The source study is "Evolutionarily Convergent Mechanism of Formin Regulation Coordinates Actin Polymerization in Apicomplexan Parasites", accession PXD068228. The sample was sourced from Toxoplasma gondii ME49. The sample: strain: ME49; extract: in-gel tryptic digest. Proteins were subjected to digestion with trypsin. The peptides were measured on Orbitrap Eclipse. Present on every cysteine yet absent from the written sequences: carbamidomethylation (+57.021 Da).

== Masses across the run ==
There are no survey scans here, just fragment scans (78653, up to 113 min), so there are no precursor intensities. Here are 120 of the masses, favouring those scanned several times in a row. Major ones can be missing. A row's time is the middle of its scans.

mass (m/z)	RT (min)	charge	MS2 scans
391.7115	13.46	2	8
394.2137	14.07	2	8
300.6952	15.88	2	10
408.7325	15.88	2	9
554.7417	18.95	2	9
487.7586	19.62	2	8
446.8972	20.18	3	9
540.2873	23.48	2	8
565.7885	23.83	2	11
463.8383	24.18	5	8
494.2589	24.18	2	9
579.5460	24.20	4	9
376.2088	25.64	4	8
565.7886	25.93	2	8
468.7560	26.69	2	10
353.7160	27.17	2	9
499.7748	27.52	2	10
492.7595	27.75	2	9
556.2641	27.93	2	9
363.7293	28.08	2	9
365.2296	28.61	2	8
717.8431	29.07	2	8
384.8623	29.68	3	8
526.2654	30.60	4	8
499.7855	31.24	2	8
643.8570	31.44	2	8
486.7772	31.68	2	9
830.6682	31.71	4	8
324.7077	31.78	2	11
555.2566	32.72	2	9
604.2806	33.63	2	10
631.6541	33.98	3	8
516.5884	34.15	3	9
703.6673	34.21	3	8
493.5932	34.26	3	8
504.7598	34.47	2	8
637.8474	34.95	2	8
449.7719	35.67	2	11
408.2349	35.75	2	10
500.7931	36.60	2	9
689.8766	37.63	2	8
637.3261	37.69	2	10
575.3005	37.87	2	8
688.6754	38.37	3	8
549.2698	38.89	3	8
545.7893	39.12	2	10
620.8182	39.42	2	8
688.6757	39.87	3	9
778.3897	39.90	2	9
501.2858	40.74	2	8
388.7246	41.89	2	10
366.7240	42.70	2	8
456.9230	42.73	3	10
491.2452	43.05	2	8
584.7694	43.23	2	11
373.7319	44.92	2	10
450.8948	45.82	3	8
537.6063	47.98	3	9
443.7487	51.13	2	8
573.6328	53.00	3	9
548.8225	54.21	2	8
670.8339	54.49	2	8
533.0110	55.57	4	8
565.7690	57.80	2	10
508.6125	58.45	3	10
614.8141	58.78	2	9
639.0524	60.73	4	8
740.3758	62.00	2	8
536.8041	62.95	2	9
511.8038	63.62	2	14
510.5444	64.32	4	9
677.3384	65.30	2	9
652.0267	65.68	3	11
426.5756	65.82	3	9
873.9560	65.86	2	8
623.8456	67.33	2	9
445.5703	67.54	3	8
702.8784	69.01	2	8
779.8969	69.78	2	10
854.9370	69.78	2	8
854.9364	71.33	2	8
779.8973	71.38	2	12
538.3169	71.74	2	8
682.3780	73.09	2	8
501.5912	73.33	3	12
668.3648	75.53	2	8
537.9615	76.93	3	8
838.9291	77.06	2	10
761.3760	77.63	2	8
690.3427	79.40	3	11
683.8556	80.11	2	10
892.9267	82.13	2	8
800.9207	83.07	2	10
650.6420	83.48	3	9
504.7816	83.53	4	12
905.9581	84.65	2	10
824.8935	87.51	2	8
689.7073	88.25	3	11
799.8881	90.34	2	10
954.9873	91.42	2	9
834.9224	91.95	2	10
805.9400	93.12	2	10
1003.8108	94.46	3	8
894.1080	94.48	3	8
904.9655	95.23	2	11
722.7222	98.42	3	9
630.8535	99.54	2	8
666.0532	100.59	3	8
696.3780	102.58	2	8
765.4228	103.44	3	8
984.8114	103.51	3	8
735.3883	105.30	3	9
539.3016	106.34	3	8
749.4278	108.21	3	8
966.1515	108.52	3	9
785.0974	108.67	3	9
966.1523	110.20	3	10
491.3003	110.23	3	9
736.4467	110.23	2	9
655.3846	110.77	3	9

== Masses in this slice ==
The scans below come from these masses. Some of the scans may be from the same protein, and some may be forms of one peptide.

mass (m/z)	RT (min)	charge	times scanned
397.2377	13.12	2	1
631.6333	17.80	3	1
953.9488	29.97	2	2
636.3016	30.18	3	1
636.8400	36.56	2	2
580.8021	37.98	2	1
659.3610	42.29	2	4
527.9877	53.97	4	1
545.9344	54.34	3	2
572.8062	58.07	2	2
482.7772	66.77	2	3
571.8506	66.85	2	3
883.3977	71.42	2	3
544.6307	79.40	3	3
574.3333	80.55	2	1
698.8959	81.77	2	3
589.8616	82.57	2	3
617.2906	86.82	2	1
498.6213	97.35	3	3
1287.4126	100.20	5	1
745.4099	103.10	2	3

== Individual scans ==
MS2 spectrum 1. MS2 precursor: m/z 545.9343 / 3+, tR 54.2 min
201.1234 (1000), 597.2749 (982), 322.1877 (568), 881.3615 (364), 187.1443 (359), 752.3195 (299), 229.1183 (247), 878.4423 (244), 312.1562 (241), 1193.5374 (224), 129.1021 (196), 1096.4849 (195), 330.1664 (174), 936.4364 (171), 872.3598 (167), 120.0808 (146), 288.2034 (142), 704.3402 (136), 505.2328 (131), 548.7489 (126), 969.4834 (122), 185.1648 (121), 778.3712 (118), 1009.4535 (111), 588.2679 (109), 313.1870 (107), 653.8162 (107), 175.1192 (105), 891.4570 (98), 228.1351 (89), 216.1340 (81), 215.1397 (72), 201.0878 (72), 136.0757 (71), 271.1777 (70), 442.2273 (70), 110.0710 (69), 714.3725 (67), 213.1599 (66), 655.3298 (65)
Peptide call: DITLPSKEGEEDFR
How sure: 99%
From: RecQ-mediated genome instability protein 1 (TGME49_220260, S8F5M1)
Annotation: {"120.0808": "immonium F", "175.1192": "y1", "187.1443": "int(IT-CO)", "201.1234": "a2", "215.1397": "int(IT)", "216.1340": "int(SK)", "229.1183": "b2", "312.1562": "b3-H2O", "313.1870": "int(PSK)", "322.1877": "y2", "330.1664": "b3", "442.2273": "int(PSKE)", "505.2328": "y8^2", "548.7489": "y9^2", "588.2679": "y10-H2O^2", "597.2749": "y10^2", "653.8162": "y11^2", "704.3402": "y12^2", "752.3195": "y6", "881.3615": "y7", "1009.4535": "y8", "1096.4849": "y9", "1193.5374": "y10"}

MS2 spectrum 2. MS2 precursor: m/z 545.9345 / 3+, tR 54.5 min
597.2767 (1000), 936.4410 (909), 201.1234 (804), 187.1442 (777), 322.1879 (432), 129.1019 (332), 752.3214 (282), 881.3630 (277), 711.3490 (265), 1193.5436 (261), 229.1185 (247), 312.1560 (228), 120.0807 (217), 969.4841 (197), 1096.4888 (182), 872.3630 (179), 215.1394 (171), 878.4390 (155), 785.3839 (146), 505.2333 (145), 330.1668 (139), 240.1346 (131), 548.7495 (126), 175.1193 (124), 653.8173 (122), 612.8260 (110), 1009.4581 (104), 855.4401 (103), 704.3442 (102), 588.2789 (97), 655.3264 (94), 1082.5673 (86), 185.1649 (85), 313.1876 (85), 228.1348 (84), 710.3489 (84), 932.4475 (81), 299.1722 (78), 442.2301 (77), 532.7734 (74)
The same precursor as scan 1 and at about the same time. Shared peaks include that scan's y8, y8^2, y9, y9^2, y10, y10^2, y11^2 and y12^2.
Peptide call: DITLPSKEGEEDFR
How sure: 99%
From: RecQ-mediated genome instability protein 1 (TGME49_220260, S8F5M1)
Annotation: {"120.0807": "immonium F", "175.1193": "y1", "187.1442": "int(IT-CO)", "201.1234": "a2", "215.1394": "int(IT)", "229.1185": "b2", "312.1560": "b3-H2O", "313.1876": "int(PSK)", "322.1879": "y2", "330.1668": "b3", "442.2301": "int(PSKE)", "505.2333": "y8^2", "548.7495": "y9^2", "597.2767": "y10^2", "653.8173": "y11^2", "704.3442": "y12^2", "752.3214": "y6", "881.3630": "y7", "1009.4581": "y8", "1096.4888": "y9", "1193.5436": "y10"}

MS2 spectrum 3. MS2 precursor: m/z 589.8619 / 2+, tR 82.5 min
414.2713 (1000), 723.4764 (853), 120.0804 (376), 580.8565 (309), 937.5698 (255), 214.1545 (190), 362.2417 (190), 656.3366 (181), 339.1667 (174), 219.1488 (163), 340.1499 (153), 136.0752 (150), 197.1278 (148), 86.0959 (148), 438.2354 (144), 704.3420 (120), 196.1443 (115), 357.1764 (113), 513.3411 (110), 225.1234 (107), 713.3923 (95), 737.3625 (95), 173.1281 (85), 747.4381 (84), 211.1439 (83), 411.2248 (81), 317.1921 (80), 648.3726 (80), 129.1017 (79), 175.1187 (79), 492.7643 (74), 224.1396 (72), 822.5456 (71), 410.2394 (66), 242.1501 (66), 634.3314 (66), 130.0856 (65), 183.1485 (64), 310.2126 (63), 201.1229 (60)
Peptide call: QLDVPLVPGLK
How sure: 99%
From: RecQ-mediated genome instability protein 1 (TGME49_220260, S8F5M1)
Annotation: {"86.0959": "immonium L/I", "129.1017": "y1-H2O", "130.0856": "y1-NH3", "183.1485": "int(PL-CO)", "197.1278": "int(VP)", "211.1439": "int(PL)", "214.1545": "a2", "224.1396": "b2-H2O", "225.1234": "b2-NH3", "242.1501": "b2", "310.2126": "int(VPL)", "339.1667": "b3-H2O", "340.1499": "b3-NH3", "357.1764": "b3", "362.2417": "y7^2", "414.2713": "y4", "438.2354": "b4-H2O", "513.3411": "y5", "580.8565": "precursor-H2O^2", "648.3726": "b6-H2O", "723.4764": "y7", "747.4381": "b7-H2O", "822.5456": "y8", "937.5698": "y9"}

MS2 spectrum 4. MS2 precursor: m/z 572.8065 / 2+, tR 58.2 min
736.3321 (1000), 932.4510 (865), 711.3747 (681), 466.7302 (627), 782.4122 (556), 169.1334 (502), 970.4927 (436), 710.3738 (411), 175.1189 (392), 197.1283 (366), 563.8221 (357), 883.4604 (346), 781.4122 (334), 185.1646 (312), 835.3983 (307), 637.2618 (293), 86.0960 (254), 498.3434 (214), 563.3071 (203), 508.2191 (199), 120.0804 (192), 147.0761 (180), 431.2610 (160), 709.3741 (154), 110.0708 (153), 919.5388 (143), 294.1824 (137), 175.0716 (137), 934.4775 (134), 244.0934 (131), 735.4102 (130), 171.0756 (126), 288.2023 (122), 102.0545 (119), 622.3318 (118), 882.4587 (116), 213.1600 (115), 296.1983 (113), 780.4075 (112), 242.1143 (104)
Peptide call: VLPVVESMDR
How sure: 99%
From: FMP27 C-terminal domain-containing protein (TGME49_208830, A0A125YUV5)
Annotation: {"86.0960": "immonium L/I", "102.0545": "immonium E", "169.1334": "int(PV-CO)", "175.1189": "y1", "185.1646": "a2", "197.1283": "int(PV)", "213.1600": "b2", "296.1983": "int(PVV)", "466.7302": "y8^2", "508.2191": "y4", "637.2618": "y5", "736.3321": "y6", "835.3983": "y7", "932.4510": "y8", "970.4927": "b9"}

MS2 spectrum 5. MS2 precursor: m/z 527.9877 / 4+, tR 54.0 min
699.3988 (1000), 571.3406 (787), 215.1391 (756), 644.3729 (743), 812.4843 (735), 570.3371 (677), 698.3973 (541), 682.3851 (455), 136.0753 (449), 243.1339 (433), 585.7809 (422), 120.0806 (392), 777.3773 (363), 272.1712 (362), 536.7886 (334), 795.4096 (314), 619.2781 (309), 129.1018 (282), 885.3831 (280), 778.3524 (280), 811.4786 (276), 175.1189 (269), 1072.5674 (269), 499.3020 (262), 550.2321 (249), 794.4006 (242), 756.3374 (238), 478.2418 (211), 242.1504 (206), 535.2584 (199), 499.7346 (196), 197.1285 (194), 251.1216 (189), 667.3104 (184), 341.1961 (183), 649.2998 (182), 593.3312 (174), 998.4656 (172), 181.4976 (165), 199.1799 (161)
Peptide call: LTDGAGCTYTAIEHHFCR
How sure: 99%
From: RecQ-mediated genome instability protein 1 (TGME49_220260, S8F5M1)
Annotation: {"120.0806": "immonium F", "136.0753": "immonium Y", "175.1189": "y1", "197.1285": "b2-H2O", "215.1391": "b2", "499.7346": "y7^2", "535.2584": "y8^2", "585.7809": "y9^2", "619.2781": "y4", "667.3104": "y10^2", "756.3374": "y5", "885.3831": "y6", "998.4656": "y7"}
Further peaks fit a co-eluting peptide: ELLQANLPR (2+), giving b2 243.1339, y2 272.1712, y4 499.3020, y5 570.3371, y6 698.3973, y7 811.4786

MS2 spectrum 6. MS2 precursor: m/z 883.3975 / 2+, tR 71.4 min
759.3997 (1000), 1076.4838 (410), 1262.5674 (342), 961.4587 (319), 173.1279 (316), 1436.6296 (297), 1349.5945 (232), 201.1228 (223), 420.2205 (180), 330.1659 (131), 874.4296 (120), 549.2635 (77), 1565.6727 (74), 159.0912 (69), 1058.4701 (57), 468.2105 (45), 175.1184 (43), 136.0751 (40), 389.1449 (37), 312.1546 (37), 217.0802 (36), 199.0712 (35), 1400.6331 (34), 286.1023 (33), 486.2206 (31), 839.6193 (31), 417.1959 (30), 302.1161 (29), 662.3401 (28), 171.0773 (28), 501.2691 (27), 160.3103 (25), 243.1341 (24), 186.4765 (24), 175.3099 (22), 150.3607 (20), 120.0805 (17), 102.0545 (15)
Peptide call: SLESSWDSDPLEGTSR
How sure: 99%
From: FMP27 C-terminal domain-containing protein (TGME49_208830, A0A125YUV5)
Annotation: {"102.0545": "immonium E", "159.0912": "immonium W", "173.1279": "a2", "175.1184": "y1", "199.0712": "int(ES-H2O)", "201.1228": "b2", "217.0802": "int(ES)", "243.1341": "int(LE)", "302.1161": "int(WD)", "312.1546": "b3-H2O", "330.1659": "b3", "389.1449": "int(SWD)", "417.1959": "b4", "420.2205": "y4", "486.2206": "b5-H2O", "549.2635": "y5", "662.3401": "y6", "759.3997": "y7", "874.4296": "y8", "961.4587": "y9", "1058.4701": "y10-H2O", "1076.4838": "y10", "1262.5674": "y11", "1349.5945": "y12", "1436.6296": "y13", "1565.6727": "y14"}

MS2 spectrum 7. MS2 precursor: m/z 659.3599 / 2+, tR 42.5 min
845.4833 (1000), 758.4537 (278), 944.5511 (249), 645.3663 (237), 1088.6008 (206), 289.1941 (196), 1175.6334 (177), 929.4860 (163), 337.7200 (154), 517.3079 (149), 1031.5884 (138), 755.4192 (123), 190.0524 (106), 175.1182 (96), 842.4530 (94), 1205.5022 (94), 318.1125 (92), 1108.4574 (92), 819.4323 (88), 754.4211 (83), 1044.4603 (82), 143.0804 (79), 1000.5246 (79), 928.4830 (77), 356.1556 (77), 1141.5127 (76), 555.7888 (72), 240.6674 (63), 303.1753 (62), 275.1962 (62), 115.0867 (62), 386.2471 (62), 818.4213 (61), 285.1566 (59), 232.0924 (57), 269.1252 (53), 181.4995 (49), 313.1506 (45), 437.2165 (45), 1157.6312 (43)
Peptide call: AASGSVSLQTLQR
How sure: 99%
From: RecQ-mediated genome instability protein 1 (TGME49_220260, S8F5M1)
Annotation: {"115.0867": "a2", "143.0804": "b2", "175.1182": "y1", "232.0924": "int(SGS)", "269.1252": "b4-H2O", "303.1753": "y2", "356.1556": "b5-H2O", "517.3079": "y4", "645.3663": "y5", "758.4537": "y6", "845.4833": "y7", "944.5511": "y8", "1031.5884": "y9", "1088.6008": "y10", "1157.6312": "y11-H2O", "1175.6334": "y11"}

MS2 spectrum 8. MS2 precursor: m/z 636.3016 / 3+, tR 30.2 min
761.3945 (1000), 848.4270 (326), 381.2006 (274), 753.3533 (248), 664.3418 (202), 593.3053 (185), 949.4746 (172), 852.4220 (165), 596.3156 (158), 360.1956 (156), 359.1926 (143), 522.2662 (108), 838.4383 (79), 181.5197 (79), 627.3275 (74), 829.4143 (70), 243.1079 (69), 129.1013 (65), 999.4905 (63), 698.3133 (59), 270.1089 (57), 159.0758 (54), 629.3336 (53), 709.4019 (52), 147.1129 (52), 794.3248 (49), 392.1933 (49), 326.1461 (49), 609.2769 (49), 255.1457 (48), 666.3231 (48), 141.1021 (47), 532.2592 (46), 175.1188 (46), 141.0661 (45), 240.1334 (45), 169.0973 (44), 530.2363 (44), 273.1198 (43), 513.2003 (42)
Peptide call: ASEGNASVNQTSPAASYPR
How sure: 90%
From: FMP27 C-terminal domain-containing protein (TGME49_208830, A0A125YUV5)
Annotation: {"141.0661": "b2-H2O", "141.1021": "int(PA-CO)", "159.0758": "b2", "169.0973": "int(PA)", "175.1188": "y1", "240.1334": "int(PAA)", "243.1079": "int(NQ)", "255.1457": "y2-NH3", "270.1089": "b3-H2O", "273.1198": "int(NAS)", "381.2006": "y7^2", "522.2662": "y4", "593.3053": "y5", "664.3418": "y6", "698.3133": "b8-H2O", "761.3945": "y7", "848.4270": "y8", "949.4746": "y9"}

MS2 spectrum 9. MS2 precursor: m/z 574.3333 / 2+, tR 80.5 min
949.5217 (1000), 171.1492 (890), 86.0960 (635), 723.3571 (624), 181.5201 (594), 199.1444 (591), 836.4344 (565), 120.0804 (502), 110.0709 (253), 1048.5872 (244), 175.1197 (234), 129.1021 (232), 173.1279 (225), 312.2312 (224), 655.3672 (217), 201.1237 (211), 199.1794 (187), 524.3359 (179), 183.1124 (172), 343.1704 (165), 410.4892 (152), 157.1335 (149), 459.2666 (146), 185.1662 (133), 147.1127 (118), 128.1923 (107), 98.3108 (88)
Peptide call: VVLLNSIMMK
How sure: 99%
From: FMP27 C-terminal domain-containing protein (TGME49_208830, A0A125YUV5)
Annotation: {"86.0960": "immonium L/I", "129.1021": "y1-H2O", "147.1127": "y1", "171.1492": "a2", "173.1279": "int(SI-CO)", "183.1124": "int(SI-H2O)", "199.1444": "b2", "201.1237": "int(SI)", "312.2312": "b3", "723.3571": "y6", "836.4344": "y7", "949.5217": "y8", "1048.5872": "y9"}

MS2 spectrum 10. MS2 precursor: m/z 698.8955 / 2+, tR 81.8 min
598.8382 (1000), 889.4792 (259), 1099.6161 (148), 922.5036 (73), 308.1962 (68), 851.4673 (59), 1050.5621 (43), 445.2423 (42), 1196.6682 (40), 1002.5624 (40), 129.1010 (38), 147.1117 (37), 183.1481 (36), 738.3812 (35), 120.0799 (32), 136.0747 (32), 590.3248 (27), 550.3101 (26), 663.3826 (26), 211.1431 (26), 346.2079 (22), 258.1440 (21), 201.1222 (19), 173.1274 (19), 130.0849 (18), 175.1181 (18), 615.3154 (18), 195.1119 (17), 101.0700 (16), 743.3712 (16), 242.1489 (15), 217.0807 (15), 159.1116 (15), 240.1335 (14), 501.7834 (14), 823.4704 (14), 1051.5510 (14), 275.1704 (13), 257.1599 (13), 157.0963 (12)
Peptide call: LSPPLPEGFLAQK
How sure: 99%
From: RecQ-mediated genome instability protein 1 (TGME49_220260, S8F5M1)
Annotation: {"101.0700": "immonium Q", "120.0799": "immonium F", "129.1010": "y1-H2O", "130.0849": "y1-NH3", "147.1117": "y1", "173.1274": "a2", "183.1481": "int(PL-CO)", "195.1119": "int(PP)", "201.1222": "b2", "211.1431": "int(PL)", "257.1599": "y2-H2O", "258.1440": "y2-NH3", "275.1704": "y2", "308.1962": "int(PPL)", "346.2079": "y3", "445.2423": "y8^2", "501.7834": "y9^2", "550.3101": "y10^2", "590.3248": "y11-NH3^2", "598.8382": "y11^2", "615.3154": "int(PEGFLA)", "663.3826": "y6", "889.4792": "y8", "1002.5624": "y9", "1099.6161": "y10", "1196.6682": "y11"}

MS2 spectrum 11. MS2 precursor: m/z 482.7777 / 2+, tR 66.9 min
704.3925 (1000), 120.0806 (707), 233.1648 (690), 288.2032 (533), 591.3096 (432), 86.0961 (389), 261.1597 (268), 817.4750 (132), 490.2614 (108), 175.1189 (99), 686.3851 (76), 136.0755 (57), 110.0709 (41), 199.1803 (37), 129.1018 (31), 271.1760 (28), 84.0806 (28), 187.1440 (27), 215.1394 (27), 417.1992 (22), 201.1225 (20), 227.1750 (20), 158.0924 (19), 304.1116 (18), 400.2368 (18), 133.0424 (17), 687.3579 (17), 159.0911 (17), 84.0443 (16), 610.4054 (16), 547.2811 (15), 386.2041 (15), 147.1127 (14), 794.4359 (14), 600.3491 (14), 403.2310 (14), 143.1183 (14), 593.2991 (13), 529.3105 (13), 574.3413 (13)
Peptide call: FLLTSDLR
How sure: 99%
From: RecQ-mediated genome instability protein 1 (TGME49_220260, S8F5M1)
Annotation: {"86.0961": "immonium L/I", "120.0806": "immonium F", "158.0924": "y1-NH3", "175.1189": "y1", "187.1440": "int(LT-CO)", "199.1803": "int(LL-CO)", "215.1394": "int(LT)", "227.1750": "int(LL)", "233.1648": "a2", "261.1597": "b2", "271.1760": "y2-NH3", "288.2032": "y2", "304.1116": "int(TSD)", "386.2041": "y3-NH3", "400.2368": "y7-H2O^2", "403.2310": "y3", "417.1992": "int(LTSD)", "490.2614": "y4", "591.3096": "y5", "686.3851": "y6-H2O", "704.3925": "y6", "817.4750": "y7"}

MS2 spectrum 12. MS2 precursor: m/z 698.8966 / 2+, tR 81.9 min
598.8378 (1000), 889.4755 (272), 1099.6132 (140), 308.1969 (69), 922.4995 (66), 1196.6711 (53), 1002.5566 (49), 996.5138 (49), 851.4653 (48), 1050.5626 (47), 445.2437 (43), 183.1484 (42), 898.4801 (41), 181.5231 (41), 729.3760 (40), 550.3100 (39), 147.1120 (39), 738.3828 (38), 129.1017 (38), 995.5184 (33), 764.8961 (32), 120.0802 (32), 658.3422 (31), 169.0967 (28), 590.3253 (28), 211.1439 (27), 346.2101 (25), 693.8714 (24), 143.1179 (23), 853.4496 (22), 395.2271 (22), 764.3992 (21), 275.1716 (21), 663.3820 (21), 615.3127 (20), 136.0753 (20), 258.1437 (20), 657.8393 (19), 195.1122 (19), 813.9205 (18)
The same precursor as scan 10 and at about the same time. The peaks in common include scan 10's y6, y8, y8^2, y9, y10, y10^2, y11 and y11^2.
Peptide call: LSPPLPEGFLAQK
How sure: 99%
From: RecQ-mediated genome instability protein 1 (TGME49_220260, S8F5M1)
Annotation: {"120.0802": "immonium F", "129.1017": "y1-H2O", "147.1120": "y1", "183.1484": "int(PL-CO)", "195.1122": "int(PP)", "211.1439": "int(PL)", "258.1437": "y2-NH3", "275.1716": "y2", "308.1969": "int(PPL)", "346.2101": "y3", "395.2271": "b4", "445.2437": "y8^2", "550.3100": "y10^2", "590.3253": "y11-NH3^2", "598.8378": "y11^2", "615.3127": "int(PEGFLA)", "663.3820": "y6", "889.4755": "y8", "1002.5566": "y9", "1099.6132": "y10", "1196.6711": "y11"}

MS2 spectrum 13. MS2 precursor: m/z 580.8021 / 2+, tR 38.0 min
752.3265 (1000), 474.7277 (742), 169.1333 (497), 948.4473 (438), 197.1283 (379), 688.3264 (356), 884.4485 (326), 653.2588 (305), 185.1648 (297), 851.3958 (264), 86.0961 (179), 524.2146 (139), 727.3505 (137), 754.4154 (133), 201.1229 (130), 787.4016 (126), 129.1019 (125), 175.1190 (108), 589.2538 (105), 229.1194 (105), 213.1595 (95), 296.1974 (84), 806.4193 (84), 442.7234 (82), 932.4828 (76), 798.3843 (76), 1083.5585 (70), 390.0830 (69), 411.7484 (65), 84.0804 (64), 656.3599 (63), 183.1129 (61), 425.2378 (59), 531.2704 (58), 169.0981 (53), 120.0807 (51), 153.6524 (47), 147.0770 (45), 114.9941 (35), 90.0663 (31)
Compared with scan 4, this peptide measures about 15.99 Da heavier. The peaks in common include scan 4's b2 and y1. Shifted by that mass: scan 4's y4 to 524.2146, y5 to 653.2588, y6 to 752.3265, y7 to 851.3958, y8 to 948.4473.
Peptide call: VLPVVESM[Oxidation]DR
How sure: 99%
From: FMP27 C-terminal domain-containing protein (TGME49_208830, A0A125YUV5)
Annotation: {"86.0961": "immonium L/I", "169.1333": "int(PV-CO)", "175.1190": "y1", "185.1648": "a2", "197.1283": "int(PV)", "201.1229": "int(VE-CO)", "213.1595": "b2", "229.1194": "int(VE)", "296.1974": "int(PVV)", "425.2378": "int(PVVE)", "474.7277": "y8^2", "524.2146": "y4", "531.2704": "y9^2", "653.2588": "y5", "688.3264": "y6-CH4SO", "752.3265": "y6", "787.4016": "y7-CH4SO", "851.3958": "y7", "884.4485": "y8-CH4SO", "948.4473": "y8"}

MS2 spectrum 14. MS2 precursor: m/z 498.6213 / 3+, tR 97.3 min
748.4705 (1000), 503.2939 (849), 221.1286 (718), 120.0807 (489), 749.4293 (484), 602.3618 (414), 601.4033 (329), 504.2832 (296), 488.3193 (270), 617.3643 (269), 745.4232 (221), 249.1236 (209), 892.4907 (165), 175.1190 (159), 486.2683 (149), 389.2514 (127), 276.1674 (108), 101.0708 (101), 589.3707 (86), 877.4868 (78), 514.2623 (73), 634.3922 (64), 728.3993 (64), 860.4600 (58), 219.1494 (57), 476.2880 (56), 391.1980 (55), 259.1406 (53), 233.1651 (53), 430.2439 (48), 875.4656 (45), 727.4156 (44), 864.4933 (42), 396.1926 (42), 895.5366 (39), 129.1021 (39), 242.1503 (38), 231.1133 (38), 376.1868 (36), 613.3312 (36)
Peptide call: KFDLLQFVNLTR
How sure: 99%
From: FMP27 C-terminal domain-containing protein (TGME49_208830, A0A125YUV5)
Annotation: {"101.0708": "immonium Q", "120.0807": "immonium F", "175.1190": "y1", "242.1503": "int(LQ)", "259.1406": "b2-NH3", "276.1674": "b2", "376.1868": "int(FDL)", "389.2514": "y3", "391.1980": "b3", "430.2439": "y7-H2O^2", "476.2880": "a4", "486.2683": "b4-H2O", "503.2939": "y4", "504.2832": "b4", "589.3707": "a5", "602.3618": "y5", "617.3643": "b5", "727.4156": "b6-H2O", "728.3993": "b6-NH3", "745.4232": "b6", "749.4293": "y6", "860.4600": "y7-NH3", "864.4933": "a7", "875.4656": "b7-NH3", "877.4868": "y7", "892.4907": "b7"}
Further peaks fit a co-eluting peptide: TFFLSLLR (2+), giving b2 249.1236, b3 396.1926, y4 488.3193, y5 601.4033, y6 748.4705, y7 895.5366

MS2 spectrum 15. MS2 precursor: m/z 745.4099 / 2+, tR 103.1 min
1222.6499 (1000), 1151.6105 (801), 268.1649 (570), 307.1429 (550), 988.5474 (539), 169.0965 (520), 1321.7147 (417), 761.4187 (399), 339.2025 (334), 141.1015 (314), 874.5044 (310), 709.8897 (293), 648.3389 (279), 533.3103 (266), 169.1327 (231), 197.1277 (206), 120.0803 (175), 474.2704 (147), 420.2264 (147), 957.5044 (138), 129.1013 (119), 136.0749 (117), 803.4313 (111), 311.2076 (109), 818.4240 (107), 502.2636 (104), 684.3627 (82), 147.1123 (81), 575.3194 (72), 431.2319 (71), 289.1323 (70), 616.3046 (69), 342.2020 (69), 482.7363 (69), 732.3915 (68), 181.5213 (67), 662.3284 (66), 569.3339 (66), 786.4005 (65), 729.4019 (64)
Peptide call: APVAYNLLDLICK
How sure: 99%
From: RecQ-mediated genome instability protein 1 (TGME49_220260, S8F5M1)
Annotation: {"129.1013": "y1-H2O", "136.0749": "immonium Y", "141.1015": "a2", "147.1123": "y1", "169.0965": "b2", "169.1327": "int(PV-CO)", "197.1277": "int(PV)", "268.1649": "b3", "289.1323": "y2-H2O", "307.1429": "y2", "311.2076": "a4", "339.2025": "b4", "342.2020": "int(LLD)", "420.2264": "y3", "474.2704": "a5", "502.2636": "b5", "533.3103": "y4", "616.3046": "b6", "648.3389": "y5", "709.8897": "y12^2", "761.4187": "y6", "874.5044": "y7", "957.5044": "b9", "988.5474": "y8", "1151.6105": "y9", "1222.6499": "y10", "1321.7147": "y11"}

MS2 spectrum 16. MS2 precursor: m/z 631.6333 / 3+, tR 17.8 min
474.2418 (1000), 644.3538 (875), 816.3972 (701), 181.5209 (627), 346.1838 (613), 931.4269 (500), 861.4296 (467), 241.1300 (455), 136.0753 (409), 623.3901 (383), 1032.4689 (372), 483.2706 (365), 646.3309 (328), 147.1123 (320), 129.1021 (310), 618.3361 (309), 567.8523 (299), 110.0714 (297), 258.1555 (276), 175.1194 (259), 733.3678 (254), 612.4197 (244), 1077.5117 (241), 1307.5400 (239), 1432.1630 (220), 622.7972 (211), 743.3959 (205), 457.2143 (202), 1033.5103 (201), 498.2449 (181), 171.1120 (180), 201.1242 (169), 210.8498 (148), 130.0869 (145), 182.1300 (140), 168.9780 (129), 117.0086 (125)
Peptide call: TRPQYSQTDGDGLQGNR
How sure: 99%
From: FMP27 C-terminal domain-containing protein (TGME49_208830, A0A125YUV5)
Annotation: {"136.0753": "immonium Y", "171.1120": "int(GL)", "175.1194": "y1", "241.1300": "b2-NH3", "258.1555": "b2", "346.1838": "y3", "457.2143": "y4-NH3", "474.2418": "y4", "483.2706": "b4", "618.3361": "a5", "644.3538": "y6", "646.3309": "b5", "733.3678": "b6", "816.3972": "y8", "861.4296": "b7", "931.4269": "y9", "1032.4689": "y10", "1077.5117": "b9"}

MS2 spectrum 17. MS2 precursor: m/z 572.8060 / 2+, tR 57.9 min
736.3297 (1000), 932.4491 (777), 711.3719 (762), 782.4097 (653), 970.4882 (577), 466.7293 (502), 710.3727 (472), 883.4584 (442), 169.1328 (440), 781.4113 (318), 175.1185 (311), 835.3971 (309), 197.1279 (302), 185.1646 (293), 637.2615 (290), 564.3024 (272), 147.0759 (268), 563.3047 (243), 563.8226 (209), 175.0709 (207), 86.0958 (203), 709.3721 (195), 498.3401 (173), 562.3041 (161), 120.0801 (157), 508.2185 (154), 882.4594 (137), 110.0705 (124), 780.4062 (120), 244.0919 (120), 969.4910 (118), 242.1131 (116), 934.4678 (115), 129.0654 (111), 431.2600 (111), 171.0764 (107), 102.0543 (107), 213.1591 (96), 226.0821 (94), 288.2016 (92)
Same precursor as scan 4 and at about the same time. Recurring here: that scan's b9, y1, y4, y5, y6, y7, y8 and y8^2.
Peptide call: VLPVVESMDR
How sure: 99%
From: FMP27 C-terminal domain-containing protein (TGME49_208830, A0A125YUV5)
Annotation: {"86.0958": "immonium L/I", "102.0543": "immonium E", "169.1328": "int(PV-CO)", "175.1185": "y1", "185.1646": "a2", "197.1279": "int(PV)", "213.1591": "b2", "466.7293": "y8^2", "508.2185": "y4", "637.2615": "y5", "736.3297": "y6", "835.3971": "y7", "932.4491": "y8", "970.4882": "b9"}

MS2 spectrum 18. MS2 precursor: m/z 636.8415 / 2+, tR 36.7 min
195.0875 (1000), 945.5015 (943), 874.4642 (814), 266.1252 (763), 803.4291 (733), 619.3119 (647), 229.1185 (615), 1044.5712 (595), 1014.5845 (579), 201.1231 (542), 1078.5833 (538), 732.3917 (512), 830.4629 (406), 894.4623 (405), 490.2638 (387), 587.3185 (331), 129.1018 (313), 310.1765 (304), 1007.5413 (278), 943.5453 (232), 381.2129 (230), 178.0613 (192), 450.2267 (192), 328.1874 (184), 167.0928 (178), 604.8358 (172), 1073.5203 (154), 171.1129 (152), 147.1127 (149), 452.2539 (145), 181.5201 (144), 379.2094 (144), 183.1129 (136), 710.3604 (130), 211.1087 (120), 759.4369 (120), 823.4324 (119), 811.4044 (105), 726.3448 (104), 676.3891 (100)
Peptide call: EVVAAALESQQK
How sure: 99%
From: RecQ-mediated genome instability protein 1 (TGME49_220260, S8F5M1)
Annotation: {"129.1018": "y1-H2O", "147.1127": "y1", "171.1129": "int(VA)", "201.1231": "a2", "211.1087": "b2-H2O", "229.1185": "b2", "310.1765": "b3-H2O", "328.1874": "b3", "381.2129": "b4-H2O", "452.2539": "b5-H2O", "490.2638": "y4", "619.3119": "y5", "732.3917": "y6", "803.4291": "y7", "874.4642": "y8", "945.5015": "y9", "1044.5712": "y10"}

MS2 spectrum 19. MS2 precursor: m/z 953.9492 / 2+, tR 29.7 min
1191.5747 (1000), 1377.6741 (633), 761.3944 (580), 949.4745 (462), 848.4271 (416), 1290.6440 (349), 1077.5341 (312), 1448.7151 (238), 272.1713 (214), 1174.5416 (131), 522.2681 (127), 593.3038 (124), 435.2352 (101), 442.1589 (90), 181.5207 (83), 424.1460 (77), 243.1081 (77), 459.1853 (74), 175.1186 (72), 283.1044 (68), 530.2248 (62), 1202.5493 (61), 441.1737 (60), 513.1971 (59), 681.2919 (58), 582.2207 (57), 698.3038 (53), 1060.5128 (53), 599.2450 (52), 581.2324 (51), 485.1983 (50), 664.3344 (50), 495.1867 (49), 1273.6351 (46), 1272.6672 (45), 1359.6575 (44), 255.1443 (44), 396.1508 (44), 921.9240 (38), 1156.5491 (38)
The same neutral mass as scan 8, in a different charge state and at about the same time. The peaks in common include that scan's y1, y4, y5, y7, y8 and y9.
Peptide call: ASEGNASVNQTSPAASYPR
How sure: 99%
From: FMP27 C-terminal domain-containing protein (TGME49_208830, A0A125YUV5)
Annotation: {"175.1186": "y1", "243.1081": "int(NQ)", "255.1443": "y2-NH3", "272.1713": "y2", "435.2352": "y3", "441.1737": "b5-H2O", "442.1589": "b5-NH3", "459.1853": "b5", "513.1971": "b6-NH3", "522.2681": "y4", "530.2248": "b6", "593.3038": "y5", "599.2450": "b7-H2O", "698.3038": "b8-H2O", "761.3944": "y7", "848.4271": "y8", "949.4745": "y9", "1060.5128": "y10-NH3", "1077.5341": "y10", "1174.5416": "y11-NH3", "1191.5747": "y11", "1290.6440": "y12", "1359.6575": "y13-H2O", "1377.6741": "y13", "1448.7151": "y14"}

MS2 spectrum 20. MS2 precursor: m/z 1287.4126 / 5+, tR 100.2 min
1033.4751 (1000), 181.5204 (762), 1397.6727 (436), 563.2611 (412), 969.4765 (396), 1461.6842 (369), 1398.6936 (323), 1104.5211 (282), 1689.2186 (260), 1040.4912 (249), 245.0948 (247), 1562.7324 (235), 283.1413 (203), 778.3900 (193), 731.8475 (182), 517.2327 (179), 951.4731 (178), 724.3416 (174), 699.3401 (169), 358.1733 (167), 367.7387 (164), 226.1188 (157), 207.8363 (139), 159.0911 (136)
Peptide call: none found

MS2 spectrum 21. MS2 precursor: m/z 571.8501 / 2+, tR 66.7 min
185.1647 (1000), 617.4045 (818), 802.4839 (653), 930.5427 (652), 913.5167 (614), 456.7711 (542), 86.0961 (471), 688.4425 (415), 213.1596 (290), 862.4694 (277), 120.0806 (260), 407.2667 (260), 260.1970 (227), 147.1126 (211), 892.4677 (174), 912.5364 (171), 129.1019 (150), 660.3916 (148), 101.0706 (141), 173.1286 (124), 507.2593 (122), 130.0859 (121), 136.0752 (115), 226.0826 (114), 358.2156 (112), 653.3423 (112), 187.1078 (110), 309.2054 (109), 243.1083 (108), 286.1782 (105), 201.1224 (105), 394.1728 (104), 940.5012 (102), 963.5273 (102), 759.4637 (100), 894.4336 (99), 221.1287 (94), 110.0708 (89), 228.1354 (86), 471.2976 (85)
Peptide call: LVQNAPLFLK
How sure: 99%
From: FMP27 C-terminal domain-containing protein (TGME49_208830, A0A125YUV5)
Annotation: {"86.0961": "immonium L/I", "101.0706": "immonium Q", "120.0806": "immonium F", "129.1019": "y1-H2O", "130.0859": "y1-NH3", "147.1126": "y1", "185.1647": "a2", "213.1596": "b2", "228.1354": "int(VQ)", "243.1083": "int(QN)", "260.1970": "y2", "309.2054": "y5^2", "358.2156": "int(PLF)", "407.2667": "y3", "471.2976": "int(PLFL)", "617.4045": "y5", "688.4425": "y6", "802.4839": "y7", "913.5167": "y8-NH3", "930.5427": "y8"}

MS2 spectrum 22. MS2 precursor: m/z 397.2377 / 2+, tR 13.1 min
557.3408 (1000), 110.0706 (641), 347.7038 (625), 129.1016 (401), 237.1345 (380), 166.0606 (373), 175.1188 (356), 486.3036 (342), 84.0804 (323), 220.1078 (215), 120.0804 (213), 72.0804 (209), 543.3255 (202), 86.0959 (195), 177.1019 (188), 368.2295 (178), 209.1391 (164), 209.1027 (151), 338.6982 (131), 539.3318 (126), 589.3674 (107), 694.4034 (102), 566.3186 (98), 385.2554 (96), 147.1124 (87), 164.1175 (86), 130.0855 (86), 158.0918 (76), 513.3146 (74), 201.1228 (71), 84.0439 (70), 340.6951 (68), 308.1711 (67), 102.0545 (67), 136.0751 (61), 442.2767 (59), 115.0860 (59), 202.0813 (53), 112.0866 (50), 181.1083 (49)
Peptide call: VHATPLR
How sure: 99%
From: FMP27 C-terminal domain-containing protein (TGME49_208830, A0A125YUV5)
Annotation: {"72.0804": "immonium V", "86.0959": "immonium L/I", "110.0706": "immonium H", "112.0866": "immonium R-NH3", "158.0918": "y1-NH3", "175.1188": "y1", "181.1083": "int(HA-CO)", "209.1027": "int(HA)", "209.1391": "a2", "237.1345": "b2", "308.1711": "b3", "338.6982": "y6-H2O^2", "347.7038": "y6^2", "368.2295": "y3-NH3", "385.2554": "y3", "486.3036": "y4", "539.3318": "y5-H2O", "557.3408": "y5", "694.4034": "y6"}

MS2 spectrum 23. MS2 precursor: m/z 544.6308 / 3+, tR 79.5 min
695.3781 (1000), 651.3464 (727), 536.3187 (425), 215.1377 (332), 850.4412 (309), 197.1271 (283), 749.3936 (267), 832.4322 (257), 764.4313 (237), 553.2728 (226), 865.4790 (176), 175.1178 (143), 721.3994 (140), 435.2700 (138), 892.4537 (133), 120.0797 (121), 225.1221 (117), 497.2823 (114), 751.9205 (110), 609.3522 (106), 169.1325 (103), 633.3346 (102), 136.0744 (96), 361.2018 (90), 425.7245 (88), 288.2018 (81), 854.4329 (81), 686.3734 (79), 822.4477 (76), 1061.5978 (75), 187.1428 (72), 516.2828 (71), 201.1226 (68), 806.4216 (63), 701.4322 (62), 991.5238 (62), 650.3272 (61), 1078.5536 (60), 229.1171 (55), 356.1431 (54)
Peptide call: ELGDRPVTLDTFLR
How sure: 99%
From: Calmodulin (TGME49_226040, A0A125YWI5)
Annotation: {"120.0797": "immonium F", "169.1325": "int(PV-CO)", "175.1178": "y1", "197.1271": "int(PV)", "201.1226": "int(VT)", "215.1377": "a2", "225.1221": "b2-H2O", "229.1171": "int(LD)", "288.2018": "y2", "425.7245": "b8-H2O^2", "435.2700": "y3", "536.3187": "y4", "553.2728": "b5-H2O", "609.3522": "y10^2", "633.3346": "y5-H2O", "650.3272": "b6-H2O", "651.3464": "y5", "686.3734": "y12-H2O^2", "695.3781": "y12^2", "749.3936": "b7-H2O", "751.9205": "y13^2", "764.4313": "y6", "850.4412": "b8-H2O", "865.4790": "y7", "1061.5978": "y9", "1078.5536": "b10-H2O"}

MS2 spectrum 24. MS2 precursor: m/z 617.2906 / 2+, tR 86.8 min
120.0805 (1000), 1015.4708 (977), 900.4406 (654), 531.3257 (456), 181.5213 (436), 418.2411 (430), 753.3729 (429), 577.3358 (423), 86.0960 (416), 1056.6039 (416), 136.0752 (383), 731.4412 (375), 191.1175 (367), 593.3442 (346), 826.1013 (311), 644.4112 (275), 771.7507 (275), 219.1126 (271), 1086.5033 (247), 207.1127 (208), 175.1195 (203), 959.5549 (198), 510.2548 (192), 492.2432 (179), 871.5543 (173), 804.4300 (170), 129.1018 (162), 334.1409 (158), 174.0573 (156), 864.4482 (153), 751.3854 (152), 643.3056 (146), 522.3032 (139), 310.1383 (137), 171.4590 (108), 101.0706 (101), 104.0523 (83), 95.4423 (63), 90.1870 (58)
Peptide call: FADFCAIFSR
How sure: 99%
From: Calmodulin (TGME49_226040, A0A125YWI5)
Annotation: {"86.0960": "immonium L/I", "120.0805": "immonium F", "175.1195": "y1", "191.1175": "a2", "219.1126": "b2", "334.1409": "b3", "522.3032": "y4", "593.3442": "y5", "753.3729": "y6", "900.4406": "y7", "1015.4708": "y8", "1086.5033": "y9"}

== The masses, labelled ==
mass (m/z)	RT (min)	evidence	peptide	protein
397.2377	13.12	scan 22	VHATPLR	FMP27 C-terminal domain-containing protein (A0A125YUV5)
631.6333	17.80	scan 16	TRPQYSQTDGDGLQGNR	FMP27 C-terminal domain-containing protein (A0A125YUV5)
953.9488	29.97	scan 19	ASEGNASVNQTSPAASYPR	FMP27 C-terminal domain-containing protein (A0A125YUV5)
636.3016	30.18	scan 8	ASEGNASVNQTSPAASYPR	FMP27 C-terminal domain-containing protein (A0A125YUV5)
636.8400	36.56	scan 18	EVVAAALESQQK	RecQ-mediated genome instability protein 1 (S8F5M1)
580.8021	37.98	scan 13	VLPVVESM[Oxidation]DR	FMP27 C-terminal domain-containing protein (A0A125YUV5)
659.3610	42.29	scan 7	AASGSVSLQTLQR	RecQ-mediated genome instability protein 1 (S8F5M1)
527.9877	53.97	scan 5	LTDGAGCTYTAIEHHFCR	RecQ-mediated genome instability protein 1 (S8F5M1)
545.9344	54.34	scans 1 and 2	DITLPSKEGEEDFR	RecQ-mediated genome instability protein 1 (S8F5M1)
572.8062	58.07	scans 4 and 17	VLPVVESMDR	FMP27 C-terminal domain-containing protein (A0A125YUV5)
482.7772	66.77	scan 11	FLLTSDLR	RecQ-mediated genome instability protein 1 (S8F5M1)
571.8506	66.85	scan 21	LVQNAPLFLK	FMP27 C-terminal domain-containing protein (A0A125YUV5)
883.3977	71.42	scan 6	SLESSWDSDPLEGTSR	FMP27 C-terminal domain-containing protein (A0A125YUV5)
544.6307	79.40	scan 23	ELGDRPVTLDTFLR	Calmodulin (A0A125YWI5)
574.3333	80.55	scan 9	VVLLNSIMMK	FMP27 C-terminal domain-containing protein (A0A125YUV5)
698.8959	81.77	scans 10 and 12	LSPPLPEGFLAQK	RecQ-mediated genome instability protein 1 (S8F5M1)
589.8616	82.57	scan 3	QLDVPLVPGLK	RecQ-mediated genome instability protein 1 (S8F5M1)
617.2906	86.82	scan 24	FADFCAIFSR	Calmodulin (A0A125YWI5)
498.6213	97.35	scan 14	KFDLLQFVNLTR	FMP27 C-terminal domain-containing protein (A0A125YUV5)
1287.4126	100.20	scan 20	not assigned	-
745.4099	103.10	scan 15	APVAYNLLDLICK	RecQ-mediated genome instability protein 1 (S8F5M1)

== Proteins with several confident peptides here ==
- Scans 1, 2, 3, 5, 7, 10, 11, 12, 15 and 18: 8 peptides of RecQ-mediated genome instability protein 1 (TGME49_220260, S8F5M1). These scans cover residues 45-65, 69-81, 99-112, 132-160, 248-259 and 371-383 of its 596 residues.
- Scans 4, 6, 8, 9, 13, 14, 16, 17, 19, 21 and 22: 8 peptides of FMP27 C-terminal domain-containing protein (TGME49_208830, A0A125YUV5). These scans cover residues 143-159, 189-204, 239-250, 322-340, 363-372, 398-414 and 419-428 of its 505 residues.
- Scans 23 and 24: 2 peptides of Calmodulin (TGME49_226040, A0A125YWI5). These scans cover residues 50-63 and 157-166 of its 169 residues.